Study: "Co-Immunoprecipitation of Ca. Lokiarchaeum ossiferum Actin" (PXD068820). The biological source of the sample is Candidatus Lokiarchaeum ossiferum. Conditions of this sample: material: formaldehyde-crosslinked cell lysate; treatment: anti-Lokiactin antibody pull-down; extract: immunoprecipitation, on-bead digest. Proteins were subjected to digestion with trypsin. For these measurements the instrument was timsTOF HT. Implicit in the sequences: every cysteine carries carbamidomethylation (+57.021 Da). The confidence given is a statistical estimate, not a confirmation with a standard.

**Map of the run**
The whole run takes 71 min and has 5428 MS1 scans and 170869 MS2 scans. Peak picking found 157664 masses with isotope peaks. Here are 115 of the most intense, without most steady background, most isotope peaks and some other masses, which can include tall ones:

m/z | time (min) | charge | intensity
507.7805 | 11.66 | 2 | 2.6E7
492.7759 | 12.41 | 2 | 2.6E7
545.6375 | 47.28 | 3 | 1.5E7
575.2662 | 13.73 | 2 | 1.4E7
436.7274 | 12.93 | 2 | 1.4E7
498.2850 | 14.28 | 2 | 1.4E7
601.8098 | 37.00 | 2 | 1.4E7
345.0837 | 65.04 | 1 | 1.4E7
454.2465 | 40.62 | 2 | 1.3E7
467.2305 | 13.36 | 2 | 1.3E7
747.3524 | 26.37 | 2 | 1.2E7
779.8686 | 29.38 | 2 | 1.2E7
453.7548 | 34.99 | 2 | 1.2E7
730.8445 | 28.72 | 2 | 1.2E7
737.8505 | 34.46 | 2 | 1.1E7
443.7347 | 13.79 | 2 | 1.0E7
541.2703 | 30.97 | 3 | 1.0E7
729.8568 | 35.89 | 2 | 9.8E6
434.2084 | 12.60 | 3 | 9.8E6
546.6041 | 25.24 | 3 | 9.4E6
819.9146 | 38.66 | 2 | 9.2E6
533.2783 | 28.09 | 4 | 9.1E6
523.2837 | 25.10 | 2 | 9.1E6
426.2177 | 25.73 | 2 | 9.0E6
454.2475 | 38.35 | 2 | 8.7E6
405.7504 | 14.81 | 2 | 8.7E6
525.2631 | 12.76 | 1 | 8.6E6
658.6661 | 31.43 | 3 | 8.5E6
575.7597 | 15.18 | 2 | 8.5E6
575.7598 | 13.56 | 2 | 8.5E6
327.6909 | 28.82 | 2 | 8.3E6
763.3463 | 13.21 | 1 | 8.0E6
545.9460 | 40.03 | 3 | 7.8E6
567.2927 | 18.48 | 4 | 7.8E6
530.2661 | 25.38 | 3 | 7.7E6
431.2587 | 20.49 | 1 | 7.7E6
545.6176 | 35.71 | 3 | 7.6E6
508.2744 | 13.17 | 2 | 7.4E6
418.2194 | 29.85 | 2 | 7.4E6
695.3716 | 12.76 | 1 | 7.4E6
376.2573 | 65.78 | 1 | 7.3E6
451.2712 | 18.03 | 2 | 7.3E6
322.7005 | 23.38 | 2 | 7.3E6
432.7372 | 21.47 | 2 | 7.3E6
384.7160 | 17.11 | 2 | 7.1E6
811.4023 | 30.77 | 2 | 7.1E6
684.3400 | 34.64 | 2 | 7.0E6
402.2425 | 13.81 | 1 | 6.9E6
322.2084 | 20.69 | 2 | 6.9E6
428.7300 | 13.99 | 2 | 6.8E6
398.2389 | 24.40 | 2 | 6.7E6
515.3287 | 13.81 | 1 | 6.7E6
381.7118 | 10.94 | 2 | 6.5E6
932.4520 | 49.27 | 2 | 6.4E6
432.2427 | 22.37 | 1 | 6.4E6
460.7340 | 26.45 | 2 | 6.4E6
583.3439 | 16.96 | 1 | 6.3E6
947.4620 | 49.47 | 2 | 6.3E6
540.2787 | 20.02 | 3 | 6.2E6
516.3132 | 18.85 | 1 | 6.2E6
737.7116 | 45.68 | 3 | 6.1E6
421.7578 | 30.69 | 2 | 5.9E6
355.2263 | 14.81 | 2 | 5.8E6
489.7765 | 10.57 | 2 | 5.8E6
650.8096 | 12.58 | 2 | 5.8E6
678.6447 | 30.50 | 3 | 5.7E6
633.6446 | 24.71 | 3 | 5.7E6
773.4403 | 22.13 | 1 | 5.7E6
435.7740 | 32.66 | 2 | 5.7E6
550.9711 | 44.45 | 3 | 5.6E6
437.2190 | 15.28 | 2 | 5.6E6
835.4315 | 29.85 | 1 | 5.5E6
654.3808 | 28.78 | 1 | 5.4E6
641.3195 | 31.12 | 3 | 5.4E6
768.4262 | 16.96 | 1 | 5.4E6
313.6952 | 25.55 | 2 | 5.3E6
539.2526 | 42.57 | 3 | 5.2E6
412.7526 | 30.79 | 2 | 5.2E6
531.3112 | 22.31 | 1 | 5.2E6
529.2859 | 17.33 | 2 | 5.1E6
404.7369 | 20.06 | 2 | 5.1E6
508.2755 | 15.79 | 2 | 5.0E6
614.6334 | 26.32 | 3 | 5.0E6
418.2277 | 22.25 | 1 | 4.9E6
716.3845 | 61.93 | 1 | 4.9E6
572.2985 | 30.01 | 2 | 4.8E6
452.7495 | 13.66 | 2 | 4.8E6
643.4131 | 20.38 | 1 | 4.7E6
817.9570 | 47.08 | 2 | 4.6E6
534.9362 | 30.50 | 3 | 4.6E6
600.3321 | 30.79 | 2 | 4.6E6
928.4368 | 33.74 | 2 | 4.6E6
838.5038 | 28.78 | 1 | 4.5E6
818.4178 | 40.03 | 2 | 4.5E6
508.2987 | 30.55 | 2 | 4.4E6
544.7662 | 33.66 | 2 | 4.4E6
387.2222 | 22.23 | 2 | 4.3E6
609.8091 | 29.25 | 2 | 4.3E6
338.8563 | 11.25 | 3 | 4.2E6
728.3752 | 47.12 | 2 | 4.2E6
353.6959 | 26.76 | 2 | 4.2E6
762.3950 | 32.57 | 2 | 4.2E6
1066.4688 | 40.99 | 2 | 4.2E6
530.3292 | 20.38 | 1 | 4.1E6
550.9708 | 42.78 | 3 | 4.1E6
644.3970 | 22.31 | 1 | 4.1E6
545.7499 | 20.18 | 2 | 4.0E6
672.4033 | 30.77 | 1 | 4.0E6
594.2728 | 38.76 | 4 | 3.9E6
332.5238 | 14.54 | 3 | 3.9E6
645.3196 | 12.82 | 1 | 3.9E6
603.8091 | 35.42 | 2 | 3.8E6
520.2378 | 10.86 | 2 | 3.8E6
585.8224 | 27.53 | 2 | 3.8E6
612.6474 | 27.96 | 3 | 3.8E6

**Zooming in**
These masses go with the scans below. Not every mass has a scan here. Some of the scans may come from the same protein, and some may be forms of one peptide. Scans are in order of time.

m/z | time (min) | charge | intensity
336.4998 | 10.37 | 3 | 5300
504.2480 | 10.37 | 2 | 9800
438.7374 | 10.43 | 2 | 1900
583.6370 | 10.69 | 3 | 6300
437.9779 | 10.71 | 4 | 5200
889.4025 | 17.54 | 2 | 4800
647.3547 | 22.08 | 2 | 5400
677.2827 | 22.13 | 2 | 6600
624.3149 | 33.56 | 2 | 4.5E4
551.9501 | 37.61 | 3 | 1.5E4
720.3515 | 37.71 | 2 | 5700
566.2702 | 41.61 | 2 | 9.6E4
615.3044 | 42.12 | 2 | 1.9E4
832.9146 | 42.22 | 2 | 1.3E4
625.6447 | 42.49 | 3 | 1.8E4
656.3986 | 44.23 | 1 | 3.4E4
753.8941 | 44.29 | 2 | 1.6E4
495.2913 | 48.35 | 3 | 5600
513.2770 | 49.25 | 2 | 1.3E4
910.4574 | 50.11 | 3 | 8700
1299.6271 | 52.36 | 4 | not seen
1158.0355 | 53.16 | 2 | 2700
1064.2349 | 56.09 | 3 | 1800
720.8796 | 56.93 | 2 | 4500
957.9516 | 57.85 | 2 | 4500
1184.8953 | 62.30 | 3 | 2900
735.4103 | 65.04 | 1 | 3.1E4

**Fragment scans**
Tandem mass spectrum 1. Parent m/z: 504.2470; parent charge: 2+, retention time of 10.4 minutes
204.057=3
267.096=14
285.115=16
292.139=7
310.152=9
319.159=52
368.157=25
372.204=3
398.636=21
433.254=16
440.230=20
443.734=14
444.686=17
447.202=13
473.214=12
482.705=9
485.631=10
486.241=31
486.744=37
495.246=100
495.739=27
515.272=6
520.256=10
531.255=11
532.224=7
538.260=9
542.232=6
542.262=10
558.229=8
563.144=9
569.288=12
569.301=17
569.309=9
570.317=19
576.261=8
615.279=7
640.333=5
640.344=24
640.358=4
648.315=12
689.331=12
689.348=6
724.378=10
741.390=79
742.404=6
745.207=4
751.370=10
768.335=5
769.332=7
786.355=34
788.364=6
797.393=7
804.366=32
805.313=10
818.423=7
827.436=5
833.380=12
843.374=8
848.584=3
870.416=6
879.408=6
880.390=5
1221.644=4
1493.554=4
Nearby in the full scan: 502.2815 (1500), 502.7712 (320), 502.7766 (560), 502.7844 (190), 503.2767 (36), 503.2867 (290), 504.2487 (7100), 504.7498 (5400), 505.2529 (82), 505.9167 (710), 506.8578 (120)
Fragment ions:
precursor-H2O++: 495.246
y7: 741.390
y3: 319.159
b7-H2O: 786.355
b7: 804.366
precursor-NH3++: 495.739
b3: 368.157
y6: 640.344
y5: 569.301
b6: 689.331
int. HTA: 310.152
b8-H2O: 843.374
b5: 576.261
int. HTA-H2O: 292.139
Matches:
#1 EHTAHLDGK: 0.99
Source protein: peptidylprolyl isomerase (NEF87_002066, A0ABY6HTA6)

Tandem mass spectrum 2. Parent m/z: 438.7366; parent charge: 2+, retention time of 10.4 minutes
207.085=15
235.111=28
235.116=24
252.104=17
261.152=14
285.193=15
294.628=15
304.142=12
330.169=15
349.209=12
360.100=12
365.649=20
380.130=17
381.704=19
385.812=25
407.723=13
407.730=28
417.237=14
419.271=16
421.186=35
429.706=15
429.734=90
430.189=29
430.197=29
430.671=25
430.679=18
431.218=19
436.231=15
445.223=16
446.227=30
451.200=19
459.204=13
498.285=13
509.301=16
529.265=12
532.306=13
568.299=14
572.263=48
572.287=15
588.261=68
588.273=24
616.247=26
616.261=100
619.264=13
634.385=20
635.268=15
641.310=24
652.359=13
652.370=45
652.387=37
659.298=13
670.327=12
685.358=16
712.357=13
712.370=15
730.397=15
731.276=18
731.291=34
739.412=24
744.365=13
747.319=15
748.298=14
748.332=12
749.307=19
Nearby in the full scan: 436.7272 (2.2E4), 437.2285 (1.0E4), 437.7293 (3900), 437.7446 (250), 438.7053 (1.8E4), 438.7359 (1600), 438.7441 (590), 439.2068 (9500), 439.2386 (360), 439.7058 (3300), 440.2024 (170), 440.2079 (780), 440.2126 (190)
Fragment ions:
y6: 652.370
b6-H2O: 641.310
b2-H2O: 207.085
b5: 572.287
b4: 459.204
Matches:
#1 HSPHISAK: 0.90
Source protein: Serine/threonine specific protein phosphatases domain-containing protein (NEF87_003019, A0ABY6HT89)

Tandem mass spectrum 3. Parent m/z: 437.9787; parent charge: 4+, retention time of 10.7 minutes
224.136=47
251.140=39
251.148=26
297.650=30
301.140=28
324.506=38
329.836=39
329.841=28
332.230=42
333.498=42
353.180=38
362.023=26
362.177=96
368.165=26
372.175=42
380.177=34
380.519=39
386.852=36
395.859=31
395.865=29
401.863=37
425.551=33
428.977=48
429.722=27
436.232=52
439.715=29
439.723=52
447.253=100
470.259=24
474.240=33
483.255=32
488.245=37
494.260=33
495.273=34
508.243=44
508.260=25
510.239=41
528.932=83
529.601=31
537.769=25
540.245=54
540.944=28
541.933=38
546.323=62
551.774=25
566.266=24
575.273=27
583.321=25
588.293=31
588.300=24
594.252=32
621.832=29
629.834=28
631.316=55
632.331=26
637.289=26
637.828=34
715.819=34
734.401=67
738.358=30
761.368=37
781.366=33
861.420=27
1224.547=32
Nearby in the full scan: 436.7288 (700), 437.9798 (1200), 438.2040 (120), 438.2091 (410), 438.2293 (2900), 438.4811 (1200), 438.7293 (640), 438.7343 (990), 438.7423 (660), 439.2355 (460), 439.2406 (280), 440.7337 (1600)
Fragment ions:
y4: 447.253
b3-H2O: 362.177
y7: 734.401
y5: 546.323
y8++: 436.232
b8++: 439.723
b9++: 508.243
y3: 332.230
int. LEE: 372.175
b11+++: 401.863
b8-NH3: 861.420
b2: 251.148
int. PHSTVD: 637.289
b10++: 551.774
y11-H2O++: 583.321
b5: 566.266
Matches:
#1 HLEEGSKPHSTVDGKK: 0.99
Source protein: 2-amino-3-ketobutyrate coenzyme A ligase (NEF87_000165, A0ABY6HKG1)

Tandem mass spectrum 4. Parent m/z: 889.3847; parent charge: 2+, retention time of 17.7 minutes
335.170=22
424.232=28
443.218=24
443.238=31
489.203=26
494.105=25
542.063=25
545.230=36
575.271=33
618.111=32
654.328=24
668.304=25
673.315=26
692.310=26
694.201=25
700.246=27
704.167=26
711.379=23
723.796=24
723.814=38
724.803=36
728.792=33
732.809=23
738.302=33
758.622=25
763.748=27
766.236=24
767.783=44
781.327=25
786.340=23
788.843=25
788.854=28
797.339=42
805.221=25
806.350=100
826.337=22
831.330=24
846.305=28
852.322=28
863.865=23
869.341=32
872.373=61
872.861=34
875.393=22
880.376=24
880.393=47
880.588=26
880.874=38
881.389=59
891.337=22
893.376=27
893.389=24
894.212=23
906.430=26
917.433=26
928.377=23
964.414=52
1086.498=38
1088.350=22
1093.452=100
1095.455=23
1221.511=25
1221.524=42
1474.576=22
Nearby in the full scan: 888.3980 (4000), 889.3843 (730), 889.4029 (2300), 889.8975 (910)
Fragment ions:
y7: 806.350
y10: 1093.452
y9: 964.414
precursor-H2O++: 880.393
b7-NH3: 797.339
precursor-NH3++: 880.874
b10: 1086.498
y14++: 788.854
y8: 893.376
y6: 692.310
b6-NH3: 668.304
y11: 1221.511
y13-NH3++: 723.796
b4: 443.218
y3: 335.170
Matches:
#1 SNIQNQEASNNQN(deam)GMK: 0.80
#2 SNIQNQEASNN(deam)QNGMK: 0.10
#3 SNIQNQEASNNQ(deam)NGMK: 0.05
Source protein: Serine/threonine specific protein phosphatases domain-containing protein (NEF87_003019, A0ABY6HT89)

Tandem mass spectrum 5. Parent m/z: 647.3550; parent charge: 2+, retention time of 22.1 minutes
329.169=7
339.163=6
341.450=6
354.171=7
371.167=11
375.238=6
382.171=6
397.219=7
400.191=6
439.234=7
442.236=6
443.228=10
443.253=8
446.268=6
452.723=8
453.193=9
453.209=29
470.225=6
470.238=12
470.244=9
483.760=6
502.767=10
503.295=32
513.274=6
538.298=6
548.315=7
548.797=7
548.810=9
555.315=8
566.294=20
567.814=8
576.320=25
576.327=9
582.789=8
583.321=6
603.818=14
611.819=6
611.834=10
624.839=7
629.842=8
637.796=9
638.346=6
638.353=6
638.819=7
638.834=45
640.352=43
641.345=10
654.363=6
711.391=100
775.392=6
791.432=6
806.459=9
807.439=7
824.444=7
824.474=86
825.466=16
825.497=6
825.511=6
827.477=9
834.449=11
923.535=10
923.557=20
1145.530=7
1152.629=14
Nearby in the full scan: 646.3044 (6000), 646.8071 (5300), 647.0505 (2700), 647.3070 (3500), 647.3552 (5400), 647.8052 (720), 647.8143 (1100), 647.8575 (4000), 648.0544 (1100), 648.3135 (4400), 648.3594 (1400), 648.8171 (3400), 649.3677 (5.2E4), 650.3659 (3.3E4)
Fragment ions:
y7: 711.391
y8: 824.474
precursor-NH3++: 638.834
y6: 640.352
y5: 503.295
b6-NH3: 453.209
y12++: 576.320
b7-NH3: 566.294
b6: 470.238
b5: 371.167
y9: 923.535
y13++: 611.834
y8-H2O: 806.459
y12-NH3++: 567.814
y8-NH3: 807.439
b7: 583.321
precursor-H2O++: 638.353
y4: 446.268
b8: 654.363
y3: 375.238
Matches:
#1 AAGGNVIAHGATVR: 0.99
Source protein: DNA repair and recombination protein RadA (radA, A0ABY6HNX3)

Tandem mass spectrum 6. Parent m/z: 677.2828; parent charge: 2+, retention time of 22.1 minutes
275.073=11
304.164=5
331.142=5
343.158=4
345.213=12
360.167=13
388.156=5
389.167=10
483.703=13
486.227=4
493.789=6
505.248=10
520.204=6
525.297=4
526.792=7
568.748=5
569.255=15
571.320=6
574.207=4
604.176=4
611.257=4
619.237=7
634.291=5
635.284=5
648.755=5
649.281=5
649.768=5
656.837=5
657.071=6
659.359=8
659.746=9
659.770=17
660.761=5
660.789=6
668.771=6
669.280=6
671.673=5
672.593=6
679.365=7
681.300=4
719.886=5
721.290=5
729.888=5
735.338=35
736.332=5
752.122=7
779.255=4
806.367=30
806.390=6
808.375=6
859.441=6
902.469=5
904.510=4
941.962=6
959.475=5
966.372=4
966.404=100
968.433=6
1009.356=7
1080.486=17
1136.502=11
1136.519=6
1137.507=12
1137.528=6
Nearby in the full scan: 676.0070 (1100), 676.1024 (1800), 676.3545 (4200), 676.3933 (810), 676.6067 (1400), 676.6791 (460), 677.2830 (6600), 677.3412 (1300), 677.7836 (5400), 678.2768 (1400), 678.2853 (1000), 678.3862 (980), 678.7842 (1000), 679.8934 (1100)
Fragment ions:
y8: 966.404
y6: 735.338
y7: 806.367
y8++: 483.703
y3: 345.213
y10 M+1: 1137.507
y10: 1136.502
y4: 505.248
b6: 619.237
b9: 1009.356
precursor-NH3++: 668.771
int. CGI: 331.142
y5: 634.291
y10++: 568.748
Matches:
#1 GCGICATECPTK: 0.99
Source protein: 4Fe-4S ferredoxin-type domain-containing protein (NEF87_002290, A0ABY6HR70)

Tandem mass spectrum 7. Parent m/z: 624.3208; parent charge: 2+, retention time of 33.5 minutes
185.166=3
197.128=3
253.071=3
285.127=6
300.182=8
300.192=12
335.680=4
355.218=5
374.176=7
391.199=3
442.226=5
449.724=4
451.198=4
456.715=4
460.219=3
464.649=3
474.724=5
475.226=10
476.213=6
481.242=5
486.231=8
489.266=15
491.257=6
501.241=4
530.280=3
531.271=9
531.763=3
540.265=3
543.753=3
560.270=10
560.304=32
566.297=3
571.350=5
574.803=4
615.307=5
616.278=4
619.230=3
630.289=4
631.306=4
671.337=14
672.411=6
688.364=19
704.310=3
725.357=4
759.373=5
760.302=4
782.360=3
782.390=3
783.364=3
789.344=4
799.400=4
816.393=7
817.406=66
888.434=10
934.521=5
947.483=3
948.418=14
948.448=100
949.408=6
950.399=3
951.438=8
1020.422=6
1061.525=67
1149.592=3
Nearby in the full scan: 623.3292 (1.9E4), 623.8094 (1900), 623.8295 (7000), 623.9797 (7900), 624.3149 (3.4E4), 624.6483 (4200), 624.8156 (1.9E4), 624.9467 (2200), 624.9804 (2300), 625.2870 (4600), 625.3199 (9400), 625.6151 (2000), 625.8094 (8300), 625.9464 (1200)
Fragment ions:
y9: 948.448
y10: 1061.525
y8: 817.406
y6: 560.304
y7: 688.364
y5: 489.266
y7-NH3: 671.337
b3: 300.192
b5: 560.270
y10++: 531.271
b8: 816.393
int. IME: 374.176
y9++: 474.724
precursor-H2O++: 615.307
b7: 759.373
y8-H2O: 799.400
y7-H2O++: 335.680
Matches:
#1 SVIMEQAGLGDK: 0.99
Source protein: DNA repair and recombination protein RadA (radA, A0ABY6HNX3)

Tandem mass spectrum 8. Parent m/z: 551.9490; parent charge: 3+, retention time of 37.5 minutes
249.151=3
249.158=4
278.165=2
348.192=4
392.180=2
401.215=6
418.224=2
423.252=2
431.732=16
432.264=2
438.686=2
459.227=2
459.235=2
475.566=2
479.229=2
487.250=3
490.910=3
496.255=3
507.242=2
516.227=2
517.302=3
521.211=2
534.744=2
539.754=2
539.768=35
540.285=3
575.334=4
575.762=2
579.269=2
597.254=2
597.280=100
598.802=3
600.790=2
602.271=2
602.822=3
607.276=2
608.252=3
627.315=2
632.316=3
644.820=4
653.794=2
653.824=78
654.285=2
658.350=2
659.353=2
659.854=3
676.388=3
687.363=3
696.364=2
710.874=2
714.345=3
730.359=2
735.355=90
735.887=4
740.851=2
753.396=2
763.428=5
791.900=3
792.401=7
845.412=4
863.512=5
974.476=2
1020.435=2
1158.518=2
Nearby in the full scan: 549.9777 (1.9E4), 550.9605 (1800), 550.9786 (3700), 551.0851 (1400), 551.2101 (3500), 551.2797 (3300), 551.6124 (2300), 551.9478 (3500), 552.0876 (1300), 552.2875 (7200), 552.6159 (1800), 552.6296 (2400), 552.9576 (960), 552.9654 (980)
Fragment ions:
y10++: 597.280
y12++: 735.355
y11++: 653.824
y9++: 539.768
y7++: 431.732
y3: 401.215
y11-H2O++: 644.820
b3: 348.192
y4-NH3: 540.285
y8-H2O++: 487.250
y8++: 496.255
y5-NH3: 687.363
y13++: 791.900
b11++: 627.315
y8-NH3: 974.476
int. YID: 392.180
Matches:
#1 ALYIDSEGTFRPER: 0.99
Source protein: DNA repair and recombination protein RadA (radA, A0ABY6HNX3)

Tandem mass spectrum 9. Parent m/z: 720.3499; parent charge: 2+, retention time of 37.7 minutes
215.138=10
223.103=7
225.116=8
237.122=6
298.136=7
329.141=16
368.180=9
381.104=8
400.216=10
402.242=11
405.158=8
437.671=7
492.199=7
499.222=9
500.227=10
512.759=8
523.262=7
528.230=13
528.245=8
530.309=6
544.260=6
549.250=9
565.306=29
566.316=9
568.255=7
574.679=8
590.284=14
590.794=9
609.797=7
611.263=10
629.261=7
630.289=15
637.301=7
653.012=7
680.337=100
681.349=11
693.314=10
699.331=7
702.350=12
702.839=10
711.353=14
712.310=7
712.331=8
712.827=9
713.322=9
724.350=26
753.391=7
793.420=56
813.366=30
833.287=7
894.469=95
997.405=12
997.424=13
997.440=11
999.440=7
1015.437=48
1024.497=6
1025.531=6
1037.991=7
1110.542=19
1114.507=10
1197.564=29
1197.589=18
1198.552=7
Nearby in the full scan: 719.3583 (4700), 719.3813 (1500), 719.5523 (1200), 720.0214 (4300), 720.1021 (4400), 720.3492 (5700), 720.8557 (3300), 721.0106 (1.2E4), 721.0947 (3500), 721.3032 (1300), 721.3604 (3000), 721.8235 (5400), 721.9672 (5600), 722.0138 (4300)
Fragment ions:
y5: 680.337
y7: 894.469
y6: 793.420
y4: 565.306
y10: 1197.564
y9: 1110.542
y10-H2O++: 590.284
precursor-H2O++: 711.353
b5-H2O: 528.230
y3: 402.242
a2: 215.138
int. SSET: 405.158
Matches:
#1 ELSSETIDYNIR: 0.99
Source protein: Serine/threonine specific protein phosphatases domain-containing protein (NEF87_003019, A0ABY6HT89)

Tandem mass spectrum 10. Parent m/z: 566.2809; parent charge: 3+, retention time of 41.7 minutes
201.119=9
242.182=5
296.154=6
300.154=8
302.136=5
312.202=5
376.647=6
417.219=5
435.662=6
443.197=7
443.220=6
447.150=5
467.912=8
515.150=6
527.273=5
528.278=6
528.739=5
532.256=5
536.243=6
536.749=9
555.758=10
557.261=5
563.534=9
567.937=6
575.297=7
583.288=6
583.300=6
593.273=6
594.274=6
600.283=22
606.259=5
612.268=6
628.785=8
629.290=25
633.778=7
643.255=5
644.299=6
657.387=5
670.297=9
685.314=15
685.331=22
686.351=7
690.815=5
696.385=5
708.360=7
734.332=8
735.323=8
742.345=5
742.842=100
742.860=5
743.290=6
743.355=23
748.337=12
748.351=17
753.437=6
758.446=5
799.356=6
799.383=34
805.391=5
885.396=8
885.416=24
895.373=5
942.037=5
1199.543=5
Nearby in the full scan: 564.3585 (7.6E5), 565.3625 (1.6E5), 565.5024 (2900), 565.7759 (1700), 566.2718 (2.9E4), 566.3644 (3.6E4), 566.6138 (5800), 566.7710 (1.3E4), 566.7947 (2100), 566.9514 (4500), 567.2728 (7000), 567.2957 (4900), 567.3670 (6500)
Fragment ions:
y12++: 742.842
y13++: 799.383
y7: 885.416
y11++: 685.331
y6: 748.351
y8++ M+1: 536.749
y10++: 628.785
y12-NH3++: 734.332
int. DLA: 300.154
y8++: 536.243
y5-NH3: 644.299
b10++: 583.288
y9++: 593.273
Matches:
#1 VLDLANWHSEEEVR: 0.99
Source protein: Serine/threonine specific protein phosphatases domain-containing protein (NEF87_003019, A0ABY6HT89)

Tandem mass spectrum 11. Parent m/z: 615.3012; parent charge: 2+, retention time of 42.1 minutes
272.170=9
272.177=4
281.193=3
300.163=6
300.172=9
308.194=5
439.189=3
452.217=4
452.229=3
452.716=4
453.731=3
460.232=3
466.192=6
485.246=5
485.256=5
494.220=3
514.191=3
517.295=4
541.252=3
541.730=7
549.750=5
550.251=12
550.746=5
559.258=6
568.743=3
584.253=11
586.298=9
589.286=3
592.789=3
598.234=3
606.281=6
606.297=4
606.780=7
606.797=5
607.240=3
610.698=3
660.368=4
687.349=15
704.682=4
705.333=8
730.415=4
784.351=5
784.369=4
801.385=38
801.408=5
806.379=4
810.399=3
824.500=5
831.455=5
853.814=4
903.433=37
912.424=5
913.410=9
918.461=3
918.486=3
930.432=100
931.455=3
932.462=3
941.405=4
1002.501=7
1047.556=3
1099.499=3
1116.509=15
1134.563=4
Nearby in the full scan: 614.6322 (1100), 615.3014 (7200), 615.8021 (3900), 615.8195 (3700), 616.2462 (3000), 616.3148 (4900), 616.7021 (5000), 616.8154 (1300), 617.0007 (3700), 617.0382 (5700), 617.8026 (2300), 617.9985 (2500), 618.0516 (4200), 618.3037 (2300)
Fragment ions:
y7: 930.432
y6: 801.385
y8: 1116.509
y5: 687.349
y8-NH3++: 550.251
y4: 586.298
b2: 300.172
y7-NH3: 913.410
precursor-NH3++: 606.780
y7-H2O: 912.424
y8-H2O++: 549.750
precursor-H2O++ M+1: 606.797
y3: 485.246
a2: 272.177
y6-NH3: 784.369
precursor-H2O++: 606.297
y8-NH3: 1099.499
Matches:
#1 LWENTTYFR: 0.99
Source protein: 2-amino-3-ketobutyrate coenzyme A ligase (NEF87_000165, A0ABY6HKG1)

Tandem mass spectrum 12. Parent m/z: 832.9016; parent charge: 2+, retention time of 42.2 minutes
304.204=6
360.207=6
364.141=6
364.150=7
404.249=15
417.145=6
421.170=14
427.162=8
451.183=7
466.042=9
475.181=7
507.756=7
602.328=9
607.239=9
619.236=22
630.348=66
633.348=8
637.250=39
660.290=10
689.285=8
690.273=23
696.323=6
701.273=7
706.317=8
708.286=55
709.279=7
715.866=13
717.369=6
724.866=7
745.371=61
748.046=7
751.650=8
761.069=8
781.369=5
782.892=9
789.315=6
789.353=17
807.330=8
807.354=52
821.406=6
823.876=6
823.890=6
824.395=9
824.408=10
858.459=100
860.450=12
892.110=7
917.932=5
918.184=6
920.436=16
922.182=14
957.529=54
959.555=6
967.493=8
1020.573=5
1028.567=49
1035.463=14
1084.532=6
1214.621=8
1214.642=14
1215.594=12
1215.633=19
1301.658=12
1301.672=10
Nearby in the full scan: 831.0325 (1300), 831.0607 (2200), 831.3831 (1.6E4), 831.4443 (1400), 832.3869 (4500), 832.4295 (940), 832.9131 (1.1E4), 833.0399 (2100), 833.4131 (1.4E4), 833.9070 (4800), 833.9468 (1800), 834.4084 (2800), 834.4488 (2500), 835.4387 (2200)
Fragment ions:
y8: 858.459
y6: 630.348
y7: 745.371
b7: 708.286
y9: 957.529
b8: 807.354
y10: 1028.567
b6: 637.250
b7-H2O: 690.273
b6-H2O: 619.236
b8-H2O: 789.353
b9: 920.436
y4: 404.249
b10: 1035.463
int. FSGE: 421.170
y14-H2O++: 715.866
y13: 1301.658
precursor-NH3++: 824.395
y12: 1214.621
b4: 451.183
b3: 364.150
y14++: 724.866
precursor-H2O++: 823.890
Matches:
#1 TDFSGEAVLDPETGVK: 0.99
Source protein: G domain-containing protein (NEF87_004039, A0ABY6HW61)

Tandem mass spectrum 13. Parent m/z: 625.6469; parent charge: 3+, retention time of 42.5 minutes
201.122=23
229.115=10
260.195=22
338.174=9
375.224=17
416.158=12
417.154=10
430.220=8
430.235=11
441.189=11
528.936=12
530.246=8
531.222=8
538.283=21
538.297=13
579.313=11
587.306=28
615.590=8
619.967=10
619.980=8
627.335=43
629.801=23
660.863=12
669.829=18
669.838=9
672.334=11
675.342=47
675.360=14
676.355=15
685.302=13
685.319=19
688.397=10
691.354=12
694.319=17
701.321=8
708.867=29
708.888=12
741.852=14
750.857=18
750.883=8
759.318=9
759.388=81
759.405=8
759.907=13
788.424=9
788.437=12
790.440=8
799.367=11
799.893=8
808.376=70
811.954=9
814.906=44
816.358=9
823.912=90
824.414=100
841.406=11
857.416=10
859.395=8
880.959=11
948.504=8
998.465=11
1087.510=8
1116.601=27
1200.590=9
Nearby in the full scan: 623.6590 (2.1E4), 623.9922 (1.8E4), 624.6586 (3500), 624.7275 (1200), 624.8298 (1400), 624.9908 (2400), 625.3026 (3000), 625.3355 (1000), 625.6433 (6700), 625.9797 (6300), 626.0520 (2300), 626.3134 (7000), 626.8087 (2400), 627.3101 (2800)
Fragment ions:
y14++ M+1: 824.414
y14++: 823.912
y13++: 759.388
b14++: 808.376
y5: 675.342
y14-H2O++: 814.906
y11++: 627.335
y12++: 708.867
y15+++: 587.306
y10: 1116.601
a2: 201.122
y2: 260.195
y4: 538.283
b13++: 750.857
y3: 375.224
b13-H2O++: 741.852
int. HYD: 416.158
b9-H2O: 998.465
y7++: 430.235
b14-H2O++: 799.367
precursor-NH3+++: 619.967
b2: 229.115
b11: 1200.590
y6: 788.424
b6: 759.318
b7: 816.358
y5++: 338.174
b10: 1087.510
y13-NH3++: 750.883
int. ETYH: 531.222
Matches:
#1 DLETYHGLSAIHYDIK: 0.99
Source protein: DNA repair and recombination protein RadA (radA, A0ABY6HNX3)

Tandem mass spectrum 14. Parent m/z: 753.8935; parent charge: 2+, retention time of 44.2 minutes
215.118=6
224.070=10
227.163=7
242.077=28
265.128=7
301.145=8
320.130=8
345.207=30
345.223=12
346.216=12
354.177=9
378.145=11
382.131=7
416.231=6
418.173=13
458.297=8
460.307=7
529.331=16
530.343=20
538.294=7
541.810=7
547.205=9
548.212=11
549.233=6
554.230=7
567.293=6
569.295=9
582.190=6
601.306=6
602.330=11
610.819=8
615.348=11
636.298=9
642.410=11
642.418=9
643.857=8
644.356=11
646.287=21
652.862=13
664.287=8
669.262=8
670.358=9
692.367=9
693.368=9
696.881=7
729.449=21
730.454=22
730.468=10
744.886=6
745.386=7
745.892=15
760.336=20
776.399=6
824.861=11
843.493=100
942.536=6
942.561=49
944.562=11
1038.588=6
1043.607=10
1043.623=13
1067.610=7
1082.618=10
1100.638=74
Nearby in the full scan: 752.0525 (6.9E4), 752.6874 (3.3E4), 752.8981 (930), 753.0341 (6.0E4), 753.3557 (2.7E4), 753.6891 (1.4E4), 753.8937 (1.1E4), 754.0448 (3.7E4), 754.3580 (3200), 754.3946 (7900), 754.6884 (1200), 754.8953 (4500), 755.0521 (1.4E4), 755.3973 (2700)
Fragment ions:
y8: 843.493
y11: 1100.638
y9: 942.561
b3-H2O: 242.077
y7: 729.449
b7-H2O: 646.287
y5: 529.331
y13++: 652.862
y12-H2O++: 615.348
y13-NH3++: 644.356
y10: 1043.607
y11-H2O: 1082.618
a7: 636.298
y6: 642.418
y13-H2O++: 643.857
y4: 458.297
b7: 664.287
y11-H2O++: 541.810
precursor-NH3++: 745.386
precursor-H2O++: 744.886
Matches:
#1 DSGFGTVNSIAITPK: 0.99
Source protein: DNA repair and recombination protein RadA (radA, A0ABY6HNX3)

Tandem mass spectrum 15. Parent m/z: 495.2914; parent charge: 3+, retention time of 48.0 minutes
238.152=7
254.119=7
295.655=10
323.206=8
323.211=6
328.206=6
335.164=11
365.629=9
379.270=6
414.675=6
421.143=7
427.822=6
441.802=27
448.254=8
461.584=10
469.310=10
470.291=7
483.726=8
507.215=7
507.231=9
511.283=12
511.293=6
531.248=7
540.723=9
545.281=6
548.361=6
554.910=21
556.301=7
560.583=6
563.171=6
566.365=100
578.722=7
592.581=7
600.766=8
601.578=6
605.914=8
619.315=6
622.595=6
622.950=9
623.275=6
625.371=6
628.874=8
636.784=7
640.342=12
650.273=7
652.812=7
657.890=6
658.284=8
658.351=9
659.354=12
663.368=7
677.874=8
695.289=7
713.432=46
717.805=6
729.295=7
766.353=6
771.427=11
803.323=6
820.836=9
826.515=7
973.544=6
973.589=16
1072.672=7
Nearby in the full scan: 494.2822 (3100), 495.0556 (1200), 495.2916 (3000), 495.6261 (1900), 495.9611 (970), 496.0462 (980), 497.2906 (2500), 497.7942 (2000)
Fragment ions:
y5: 566.365
y6: 713.432
y8: 973.589
b6: 511.283
b7-H2O: 640.342
b8: 771.427
y4: 469.310
b7: 658.351
int. PPK: 323.206
y11++: 628.874
y7: 826.515
y9: 1072.672
Matches:
#1 LGGPSVFIFPPKPK: 0.99

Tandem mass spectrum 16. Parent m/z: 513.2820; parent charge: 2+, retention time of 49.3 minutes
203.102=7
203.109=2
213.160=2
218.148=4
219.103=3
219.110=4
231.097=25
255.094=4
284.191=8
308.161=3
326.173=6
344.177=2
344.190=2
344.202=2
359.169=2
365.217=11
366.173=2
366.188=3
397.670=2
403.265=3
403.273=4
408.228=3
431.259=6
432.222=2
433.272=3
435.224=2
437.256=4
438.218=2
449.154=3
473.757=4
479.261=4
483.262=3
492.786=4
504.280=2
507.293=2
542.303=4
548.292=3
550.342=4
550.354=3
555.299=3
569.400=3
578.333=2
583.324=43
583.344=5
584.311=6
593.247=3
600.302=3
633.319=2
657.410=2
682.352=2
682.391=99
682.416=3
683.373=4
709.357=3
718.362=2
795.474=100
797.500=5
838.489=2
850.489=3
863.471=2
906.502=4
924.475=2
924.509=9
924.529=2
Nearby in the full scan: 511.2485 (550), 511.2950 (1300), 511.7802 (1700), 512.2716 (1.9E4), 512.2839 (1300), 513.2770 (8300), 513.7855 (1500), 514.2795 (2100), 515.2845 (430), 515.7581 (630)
Fragment ions:
y7: 795.474
y6: 682.391
y5: 583.324
b2: 231.097
y3: 365.217
y8: 924.509
a2: 203.102
b3-H2O: 326.173
y8-H2O: 906.502
int. AF: 219.110
y2: 218.148
precursor-H2O++: 504.280
int. IV: 213.160
b3: 344.177
Matches:
#1 TEIVAFFAK: 0.99
Source protein: G domain-containing protein (NEF87_004039, A0ABY6HW61)

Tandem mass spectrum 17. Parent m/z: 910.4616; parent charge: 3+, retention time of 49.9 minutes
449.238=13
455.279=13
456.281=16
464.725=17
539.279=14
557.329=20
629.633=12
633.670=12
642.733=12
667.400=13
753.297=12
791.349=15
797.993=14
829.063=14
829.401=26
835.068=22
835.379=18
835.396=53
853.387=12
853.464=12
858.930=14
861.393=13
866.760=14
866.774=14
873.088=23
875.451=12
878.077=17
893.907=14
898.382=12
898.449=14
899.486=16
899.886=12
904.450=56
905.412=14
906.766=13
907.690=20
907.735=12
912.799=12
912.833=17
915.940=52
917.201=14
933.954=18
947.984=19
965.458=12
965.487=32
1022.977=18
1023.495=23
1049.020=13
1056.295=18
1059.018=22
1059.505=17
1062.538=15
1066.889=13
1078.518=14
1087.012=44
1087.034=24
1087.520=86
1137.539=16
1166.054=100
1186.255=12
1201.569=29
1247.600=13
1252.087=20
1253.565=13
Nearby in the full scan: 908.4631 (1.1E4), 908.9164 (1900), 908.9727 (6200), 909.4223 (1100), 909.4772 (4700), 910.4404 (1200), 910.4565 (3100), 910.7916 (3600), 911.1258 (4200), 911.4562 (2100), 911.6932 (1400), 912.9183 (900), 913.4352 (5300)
Fragment ions:
y21++: 1166.054
y19++ M+1: 1087.520
precursor-H2O+++: 904.450
y23+++ M+1: 835.396
y15++: 915.940
y19++: 1087.012
y16++: 965.487
y22++: 1201.569
y23+++: 835.068
b6: 557.329
y23++: 1252.087
y17++: 1022.977
b5: 456.281
y20++: 1137.539
b10: 899.486
y19-NH3++: 1078.518
Matches:
#1 ILTAGTGADVPSTDEELEDLEEIRR: 0.90
Source protein: Serine/threonine specific protein phosphatases domain-containing protein (NEF87_003019, A0ABY6HT89)

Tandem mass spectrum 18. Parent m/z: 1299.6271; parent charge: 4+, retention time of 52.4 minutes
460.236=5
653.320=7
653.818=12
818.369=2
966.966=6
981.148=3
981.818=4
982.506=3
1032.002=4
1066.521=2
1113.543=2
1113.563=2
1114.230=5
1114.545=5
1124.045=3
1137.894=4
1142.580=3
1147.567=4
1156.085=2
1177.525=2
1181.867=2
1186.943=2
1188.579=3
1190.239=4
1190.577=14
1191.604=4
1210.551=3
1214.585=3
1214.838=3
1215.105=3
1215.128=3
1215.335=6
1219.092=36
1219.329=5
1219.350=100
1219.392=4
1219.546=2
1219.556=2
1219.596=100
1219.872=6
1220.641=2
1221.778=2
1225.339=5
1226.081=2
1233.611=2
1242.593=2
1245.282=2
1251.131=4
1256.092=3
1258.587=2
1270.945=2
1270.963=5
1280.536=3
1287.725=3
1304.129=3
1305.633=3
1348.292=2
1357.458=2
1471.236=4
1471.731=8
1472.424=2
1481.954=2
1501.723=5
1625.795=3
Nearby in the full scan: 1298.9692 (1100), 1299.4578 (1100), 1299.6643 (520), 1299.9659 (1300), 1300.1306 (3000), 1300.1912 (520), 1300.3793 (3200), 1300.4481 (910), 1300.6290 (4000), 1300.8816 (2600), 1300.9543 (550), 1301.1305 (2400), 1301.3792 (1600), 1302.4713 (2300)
Fragment ions: no assignments
Matches: not identified

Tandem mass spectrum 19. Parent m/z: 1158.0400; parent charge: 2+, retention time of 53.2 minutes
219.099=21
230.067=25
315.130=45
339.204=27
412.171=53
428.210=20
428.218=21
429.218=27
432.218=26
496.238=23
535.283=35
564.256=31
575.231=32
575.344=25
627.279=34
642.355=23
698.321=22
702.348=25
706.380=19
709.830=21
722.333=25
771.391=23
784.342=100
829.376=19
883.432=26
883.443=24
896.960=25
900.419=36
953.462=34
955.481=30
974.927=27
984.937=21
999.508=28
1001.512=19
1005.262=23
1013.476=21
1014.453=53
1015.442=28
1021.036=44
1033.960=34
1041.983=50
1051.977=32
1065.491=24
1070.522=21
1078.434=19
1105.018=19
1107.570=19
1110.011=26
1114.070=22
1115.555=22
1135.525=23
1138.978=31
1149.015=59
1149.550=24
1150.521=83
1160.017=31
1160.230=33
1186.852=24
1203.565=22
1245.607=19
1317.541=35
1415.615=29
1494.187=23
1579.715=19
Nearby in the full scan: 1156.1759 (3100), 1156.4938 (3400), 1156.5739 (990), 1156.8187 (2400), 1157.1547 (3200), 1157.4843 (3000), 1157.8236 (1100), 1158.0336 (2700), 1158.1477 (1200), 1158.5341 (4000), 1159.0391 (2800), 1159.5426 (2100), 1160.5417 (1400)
Fragment ions:
y7: 784.342
precursor-H2O++: 1149.015
y9: 1014.453
b3: 315.130
b8: 900.419
y10-H2O++: 564.256
y13: 1415.615
b9: 999.508
y8: 883.432
y19++: 1065.491
b6: 642.355
y4: 496.238
b7: 771.391
b4: 428.218
Matches:
#1 ANELITEEVNGMMVSSNDFSK: 0.99
Source protein: Serine/threonine specific protein phosphatases domain-containing protein (NEF87_003019, A0ABY6HT89)

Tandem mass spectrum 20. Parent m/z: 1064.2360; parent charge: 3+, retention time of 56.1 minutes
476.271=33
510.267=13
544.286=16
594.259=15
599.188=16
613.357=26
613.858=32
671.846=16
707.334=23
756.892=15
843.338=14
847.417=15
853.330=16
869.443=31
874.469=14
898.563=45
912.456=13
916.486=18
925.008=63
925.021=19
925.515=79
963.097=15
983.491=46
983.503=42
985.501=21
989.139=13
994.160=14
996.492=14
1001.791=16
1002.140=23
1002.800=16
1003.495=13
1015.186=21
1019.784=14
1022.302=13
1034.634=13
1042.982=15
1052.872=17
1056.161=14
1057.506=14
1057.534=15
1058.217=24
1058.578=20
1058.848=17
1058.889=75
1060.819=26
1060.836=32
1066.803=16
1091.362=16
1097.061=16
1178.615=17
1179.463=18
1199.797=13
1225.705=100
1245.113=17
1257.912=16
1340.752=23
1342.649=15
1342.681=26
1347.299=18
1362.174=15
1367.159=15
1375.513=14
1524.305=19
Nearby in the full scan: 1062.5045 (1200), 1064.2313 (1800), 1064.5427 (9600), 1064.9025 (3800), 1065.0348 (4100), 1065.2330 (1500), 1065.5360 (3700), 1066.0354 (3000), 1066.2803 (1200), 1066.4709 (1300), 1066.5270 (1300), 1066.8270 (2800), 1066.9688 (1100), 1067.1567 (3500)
Fragment ions:
y11: 1225.705
y17++ M+1: 925.515
y17++: 925.008
b19++: 983.491
y8: 898.563
y4: 476.271
y11++ M+1: 613.858
b17++: 869.443
y11++: 613.357
b13: 1342.681
precursor-H2O+++: 1058.217
b6: 707.334
y17-NH3++: 916.486
b24++: 1245.113
b13++: 671.846
b5: 594.259
int. PANIN: 510.267
Matches:
#1 STYQNIIASHGGIPANINNPETPVLLSEIK: 0.90
Source protein: Serine/threonine specific protein phosphatases domain-containing protein (NEF87_003019, A0ABY6HT89)

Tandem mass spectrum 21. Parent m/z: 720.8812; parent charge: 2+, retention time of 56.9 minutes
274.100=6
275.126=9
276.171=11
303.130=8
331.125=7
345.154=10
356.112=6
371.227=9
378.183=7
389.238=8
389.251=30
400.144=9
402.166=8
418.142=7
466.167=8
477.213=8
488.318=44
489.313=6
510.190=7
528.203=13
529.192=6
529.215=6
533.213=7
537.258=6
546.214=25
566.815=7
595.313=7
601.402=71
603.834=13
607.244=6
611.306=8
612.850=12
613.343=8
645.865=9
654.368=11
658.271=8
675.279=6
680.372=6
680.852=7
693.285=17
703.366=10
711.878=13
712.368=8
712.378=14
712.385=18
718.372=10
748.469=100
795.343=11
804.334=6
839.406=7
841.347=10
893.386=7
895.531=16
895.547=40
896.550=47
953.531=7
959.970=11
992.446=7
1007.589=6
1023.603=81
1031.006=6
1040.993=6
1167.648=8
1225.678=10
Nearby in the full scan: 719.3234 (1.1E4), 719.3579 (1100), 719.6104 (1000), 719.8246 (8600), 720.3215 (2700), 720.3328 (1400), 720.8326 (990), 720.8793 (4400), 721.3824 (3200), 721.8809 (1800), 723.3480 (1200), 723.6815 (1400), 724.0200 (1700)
Fragment ions:
y6: 748.469
y8: 1023.603
y5: 601.402
y4: 488.318
y7: 895.547
y3: 389.251
b6: 546.214
precursor-H2O++ M+1: 712.385
b7: 693.285
precursor-H2O++ M+1: 712.378
b6-H2O: 528.203
y11-H2O++: 603.834
precursor-H2O++: 711.878
y11++: 612.850
y2: 276.171
y12-H2O++: 654.368
b5-H2O: 400.144
precursor-NH3++: 712.368
y10: 1167.648
a4: 303.130
b4: 331.125
b7-H2O: 675.279
b3: 274.100
b6-NH3: 529.192
Matches:
#1 DTGGSQFFIVLTR: 0.99
Source protein: peptidylprolyl isomerase (NEF87_002066, A0ABY6HTA6)

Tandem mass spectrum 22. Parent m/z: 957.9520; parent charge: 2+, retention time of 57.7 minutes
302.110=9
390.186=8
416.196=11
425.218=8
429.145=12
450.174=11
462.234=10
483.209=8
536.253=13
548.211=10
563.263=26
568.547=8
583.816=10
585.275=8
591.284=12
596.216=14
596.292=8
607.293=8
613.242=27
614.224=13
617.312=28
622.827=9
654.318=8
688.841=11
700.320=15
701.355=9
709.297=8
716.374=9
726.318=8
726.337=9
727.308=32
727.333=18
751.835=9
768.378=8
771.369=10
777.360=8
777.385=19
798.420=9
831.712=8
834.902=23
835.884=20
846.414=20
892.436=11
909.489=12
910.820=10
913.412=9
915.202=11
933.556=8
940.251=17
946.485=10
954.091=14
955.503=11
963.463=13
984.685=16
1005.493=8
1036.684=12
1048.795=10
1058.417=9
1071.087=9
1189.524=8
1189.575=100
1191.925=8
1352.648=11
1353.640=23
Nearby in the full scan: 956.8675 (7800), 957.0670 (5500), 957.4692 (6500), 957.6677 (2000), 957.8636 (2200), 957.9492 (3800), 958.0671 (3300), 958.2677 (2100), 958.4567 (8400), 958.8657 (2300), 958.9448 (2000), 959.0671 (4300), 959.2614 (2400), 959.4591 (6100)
Fragment ions:
y10: 1189.575
b5: 563.263
y14++: 835.884
y6: 777.385
y4: 591.284
y15++: 892.436
y11: 1352.648
b4: 416.196
y3: 462.234
b6: 726.337
y8: 1005.493
b6-NH3: 709.297
Matches:
#1 MINGFYPSDISVEWEK: 0.99

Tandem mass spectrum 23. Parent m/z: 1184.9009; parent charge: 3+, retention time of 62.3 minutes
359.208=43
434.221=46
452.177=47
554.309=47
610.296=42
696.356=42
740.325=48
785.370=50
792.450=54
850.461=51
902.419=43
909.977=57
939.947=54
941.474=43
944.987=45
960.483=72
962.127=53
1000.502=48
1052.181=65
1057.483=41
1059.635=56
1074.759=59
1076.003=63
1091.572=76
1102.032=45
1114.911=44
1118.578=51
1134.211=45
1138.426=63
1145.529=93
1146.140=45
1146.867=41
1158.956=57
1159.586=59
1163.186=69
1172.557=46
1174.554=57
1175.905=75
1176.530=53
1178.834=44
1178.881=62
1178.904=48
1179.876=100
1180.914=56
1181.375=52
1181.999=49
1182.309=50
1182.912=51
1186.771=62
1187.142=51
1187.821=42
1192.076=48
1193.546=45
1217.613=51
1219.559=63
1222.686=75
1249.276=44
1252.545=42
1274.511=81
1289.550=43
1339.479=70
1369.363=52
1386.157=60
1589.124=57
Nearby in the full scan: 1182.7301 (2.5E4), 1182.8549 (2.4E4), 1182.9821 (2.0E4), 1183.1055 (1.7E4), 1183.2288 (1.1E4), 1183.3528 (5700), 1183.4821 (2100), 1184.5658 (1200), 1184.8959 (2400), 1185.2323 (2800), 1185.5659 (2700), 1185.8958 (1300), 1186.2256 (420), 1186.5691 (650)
Fragment ions: no assignments
Matches: unassigned

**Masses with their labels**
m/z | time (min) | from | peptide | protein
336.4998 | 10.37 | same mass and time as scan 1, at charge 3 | EHTAHLDGK | peptidylprolyl isomerase (A0ABY6HTA6)
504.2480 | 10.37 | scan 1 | EHTAHLDGK | peptidylprolyl isomerase (A0ABY6HTA6)
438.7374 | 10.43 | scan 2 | HSPHISAK | Serine/threonine specific protein phosphatases domain-containing protein (A0ABY6HT89)
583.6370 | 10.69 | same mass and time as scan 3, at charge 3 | HLEEGSKPHSTVDGKK | 2-amino-3-ketobutyrate coenzyme A ligase (A0ABY6HKG1)
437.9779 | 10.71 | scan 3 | HLEEGSKPHSTVDGKK | 2-amino-3-ketobutyrate coenzyme A ligase (A0ABY6HKG1)
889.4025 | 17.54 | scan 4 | SNIQNQEASNNQN(deam)GMK (site uncertain) | Serine/threonine specific protein phosphatases domain-containing protein (A0ABY6HT89)
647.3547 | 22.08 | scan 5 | AAGGNVIAHGATVR | radA
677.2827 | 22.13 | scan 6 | GCGICATECPTK | 4Fe-4S ferredoxin-type domain-containing protein (A0ABY6HR70)
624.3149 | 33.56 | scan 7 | SVIMEQAGLGDK | radA
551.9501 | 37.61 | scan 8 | ALYIDSEGTFRPER | radA
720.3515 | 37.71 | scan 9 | ELSSETIDYNIR | Serine/threonine specific protein phosphatases domain-containing protein (A0ABY6HT89)
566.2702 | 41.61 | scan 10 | VLDLANWHSEEEVR | Serine/threonine specific protein phosphatases domain-containing protein (A0ABY6HT89)
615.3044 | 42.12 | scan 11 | LWENTTYFR | 2-amino-3-ketobutyrate coenzyme A ligase (A0ABY6HKG1)
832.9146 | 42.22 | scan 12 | TDFSGEAVLDPETGVK | G domain-containing protein (A0ABY6HW61)
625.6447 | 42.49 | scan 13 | DLETYHGLSAIHYDIK | radA
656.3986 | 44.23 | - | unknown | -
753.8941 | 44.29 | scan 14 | DSGFGTVNSIAITPK | radA
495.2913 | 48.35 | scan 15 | LGGPSVFIFPPKPK | -
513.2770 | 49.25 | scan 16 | TEIVAFFAK | G domain-containing protein (A0ABY6HW61)
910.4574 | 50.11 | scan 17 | ILTAGTGADVPSTDEELEDLEEIRR | Serine/threonine specific protein phosphatases domain-containing protein (A0ABY6HT89)
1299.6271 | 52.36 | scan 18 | unknown | -
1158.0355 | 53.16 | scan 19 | ANELITEEVNGMMVSSNDFSK | Serine/threonine specific protein phosphatases domain-containing protein (A0ABY6HT89)
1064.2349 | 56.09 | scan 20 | STYQNIIASHGGIPANINNPETPVLLSEIK | Serine/threonine specific protein phosphatases domain-containing protein (A0ABY6HT89)
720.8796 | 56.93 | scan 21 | DTGGSQFFIVLTR | peptidylprolyl isomerase (A0ABY6HTA6)
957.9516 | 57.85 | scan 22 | MINGFYPSDISVEWEK | -
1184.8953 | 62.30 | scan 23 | unknown | -
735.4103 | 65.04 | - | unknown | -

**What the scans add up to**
- Scans 1 and 21: 2 peptides of peptidylprolyl isomerase (NEF87_002066, A0ABY6HTA6). These scans cover residues 95-116 of its 146 residues.
- Scans 2, 4, 9, 10, 17, 19 and 20: 7 peptides of Serine/threonine specific protein phosphatases domain-containing protein (NEF87_003019, A0ABY6HT89). These scans cover residues 153-168, 281-292, 555-593, 795-832 and 877-897 of its 998 residues.
- Scans 3 and 11: 2 peptides of 2-amino-3-ketobutyrate coenzyme A ligase (NEF87_000165, A0ABY6HKG1). These scans cover residues 27-42 and 299-307 of its 395 residues.
- Scans 5, 7, 8, 13 and 14: 5 peptides of DNA repair and recombination protein RadA (radA, A0ABY6HNX3). These scans cover residues 72-87, 102-128, 217-230 and 344-357 of its 396 residues.
- Scans 12 and 16: 2 peptides of G domain-containing protein (NEF87_004039, A0ABY6HW61). These scans cover residues 44-59 and 159-167 of its 204 residues.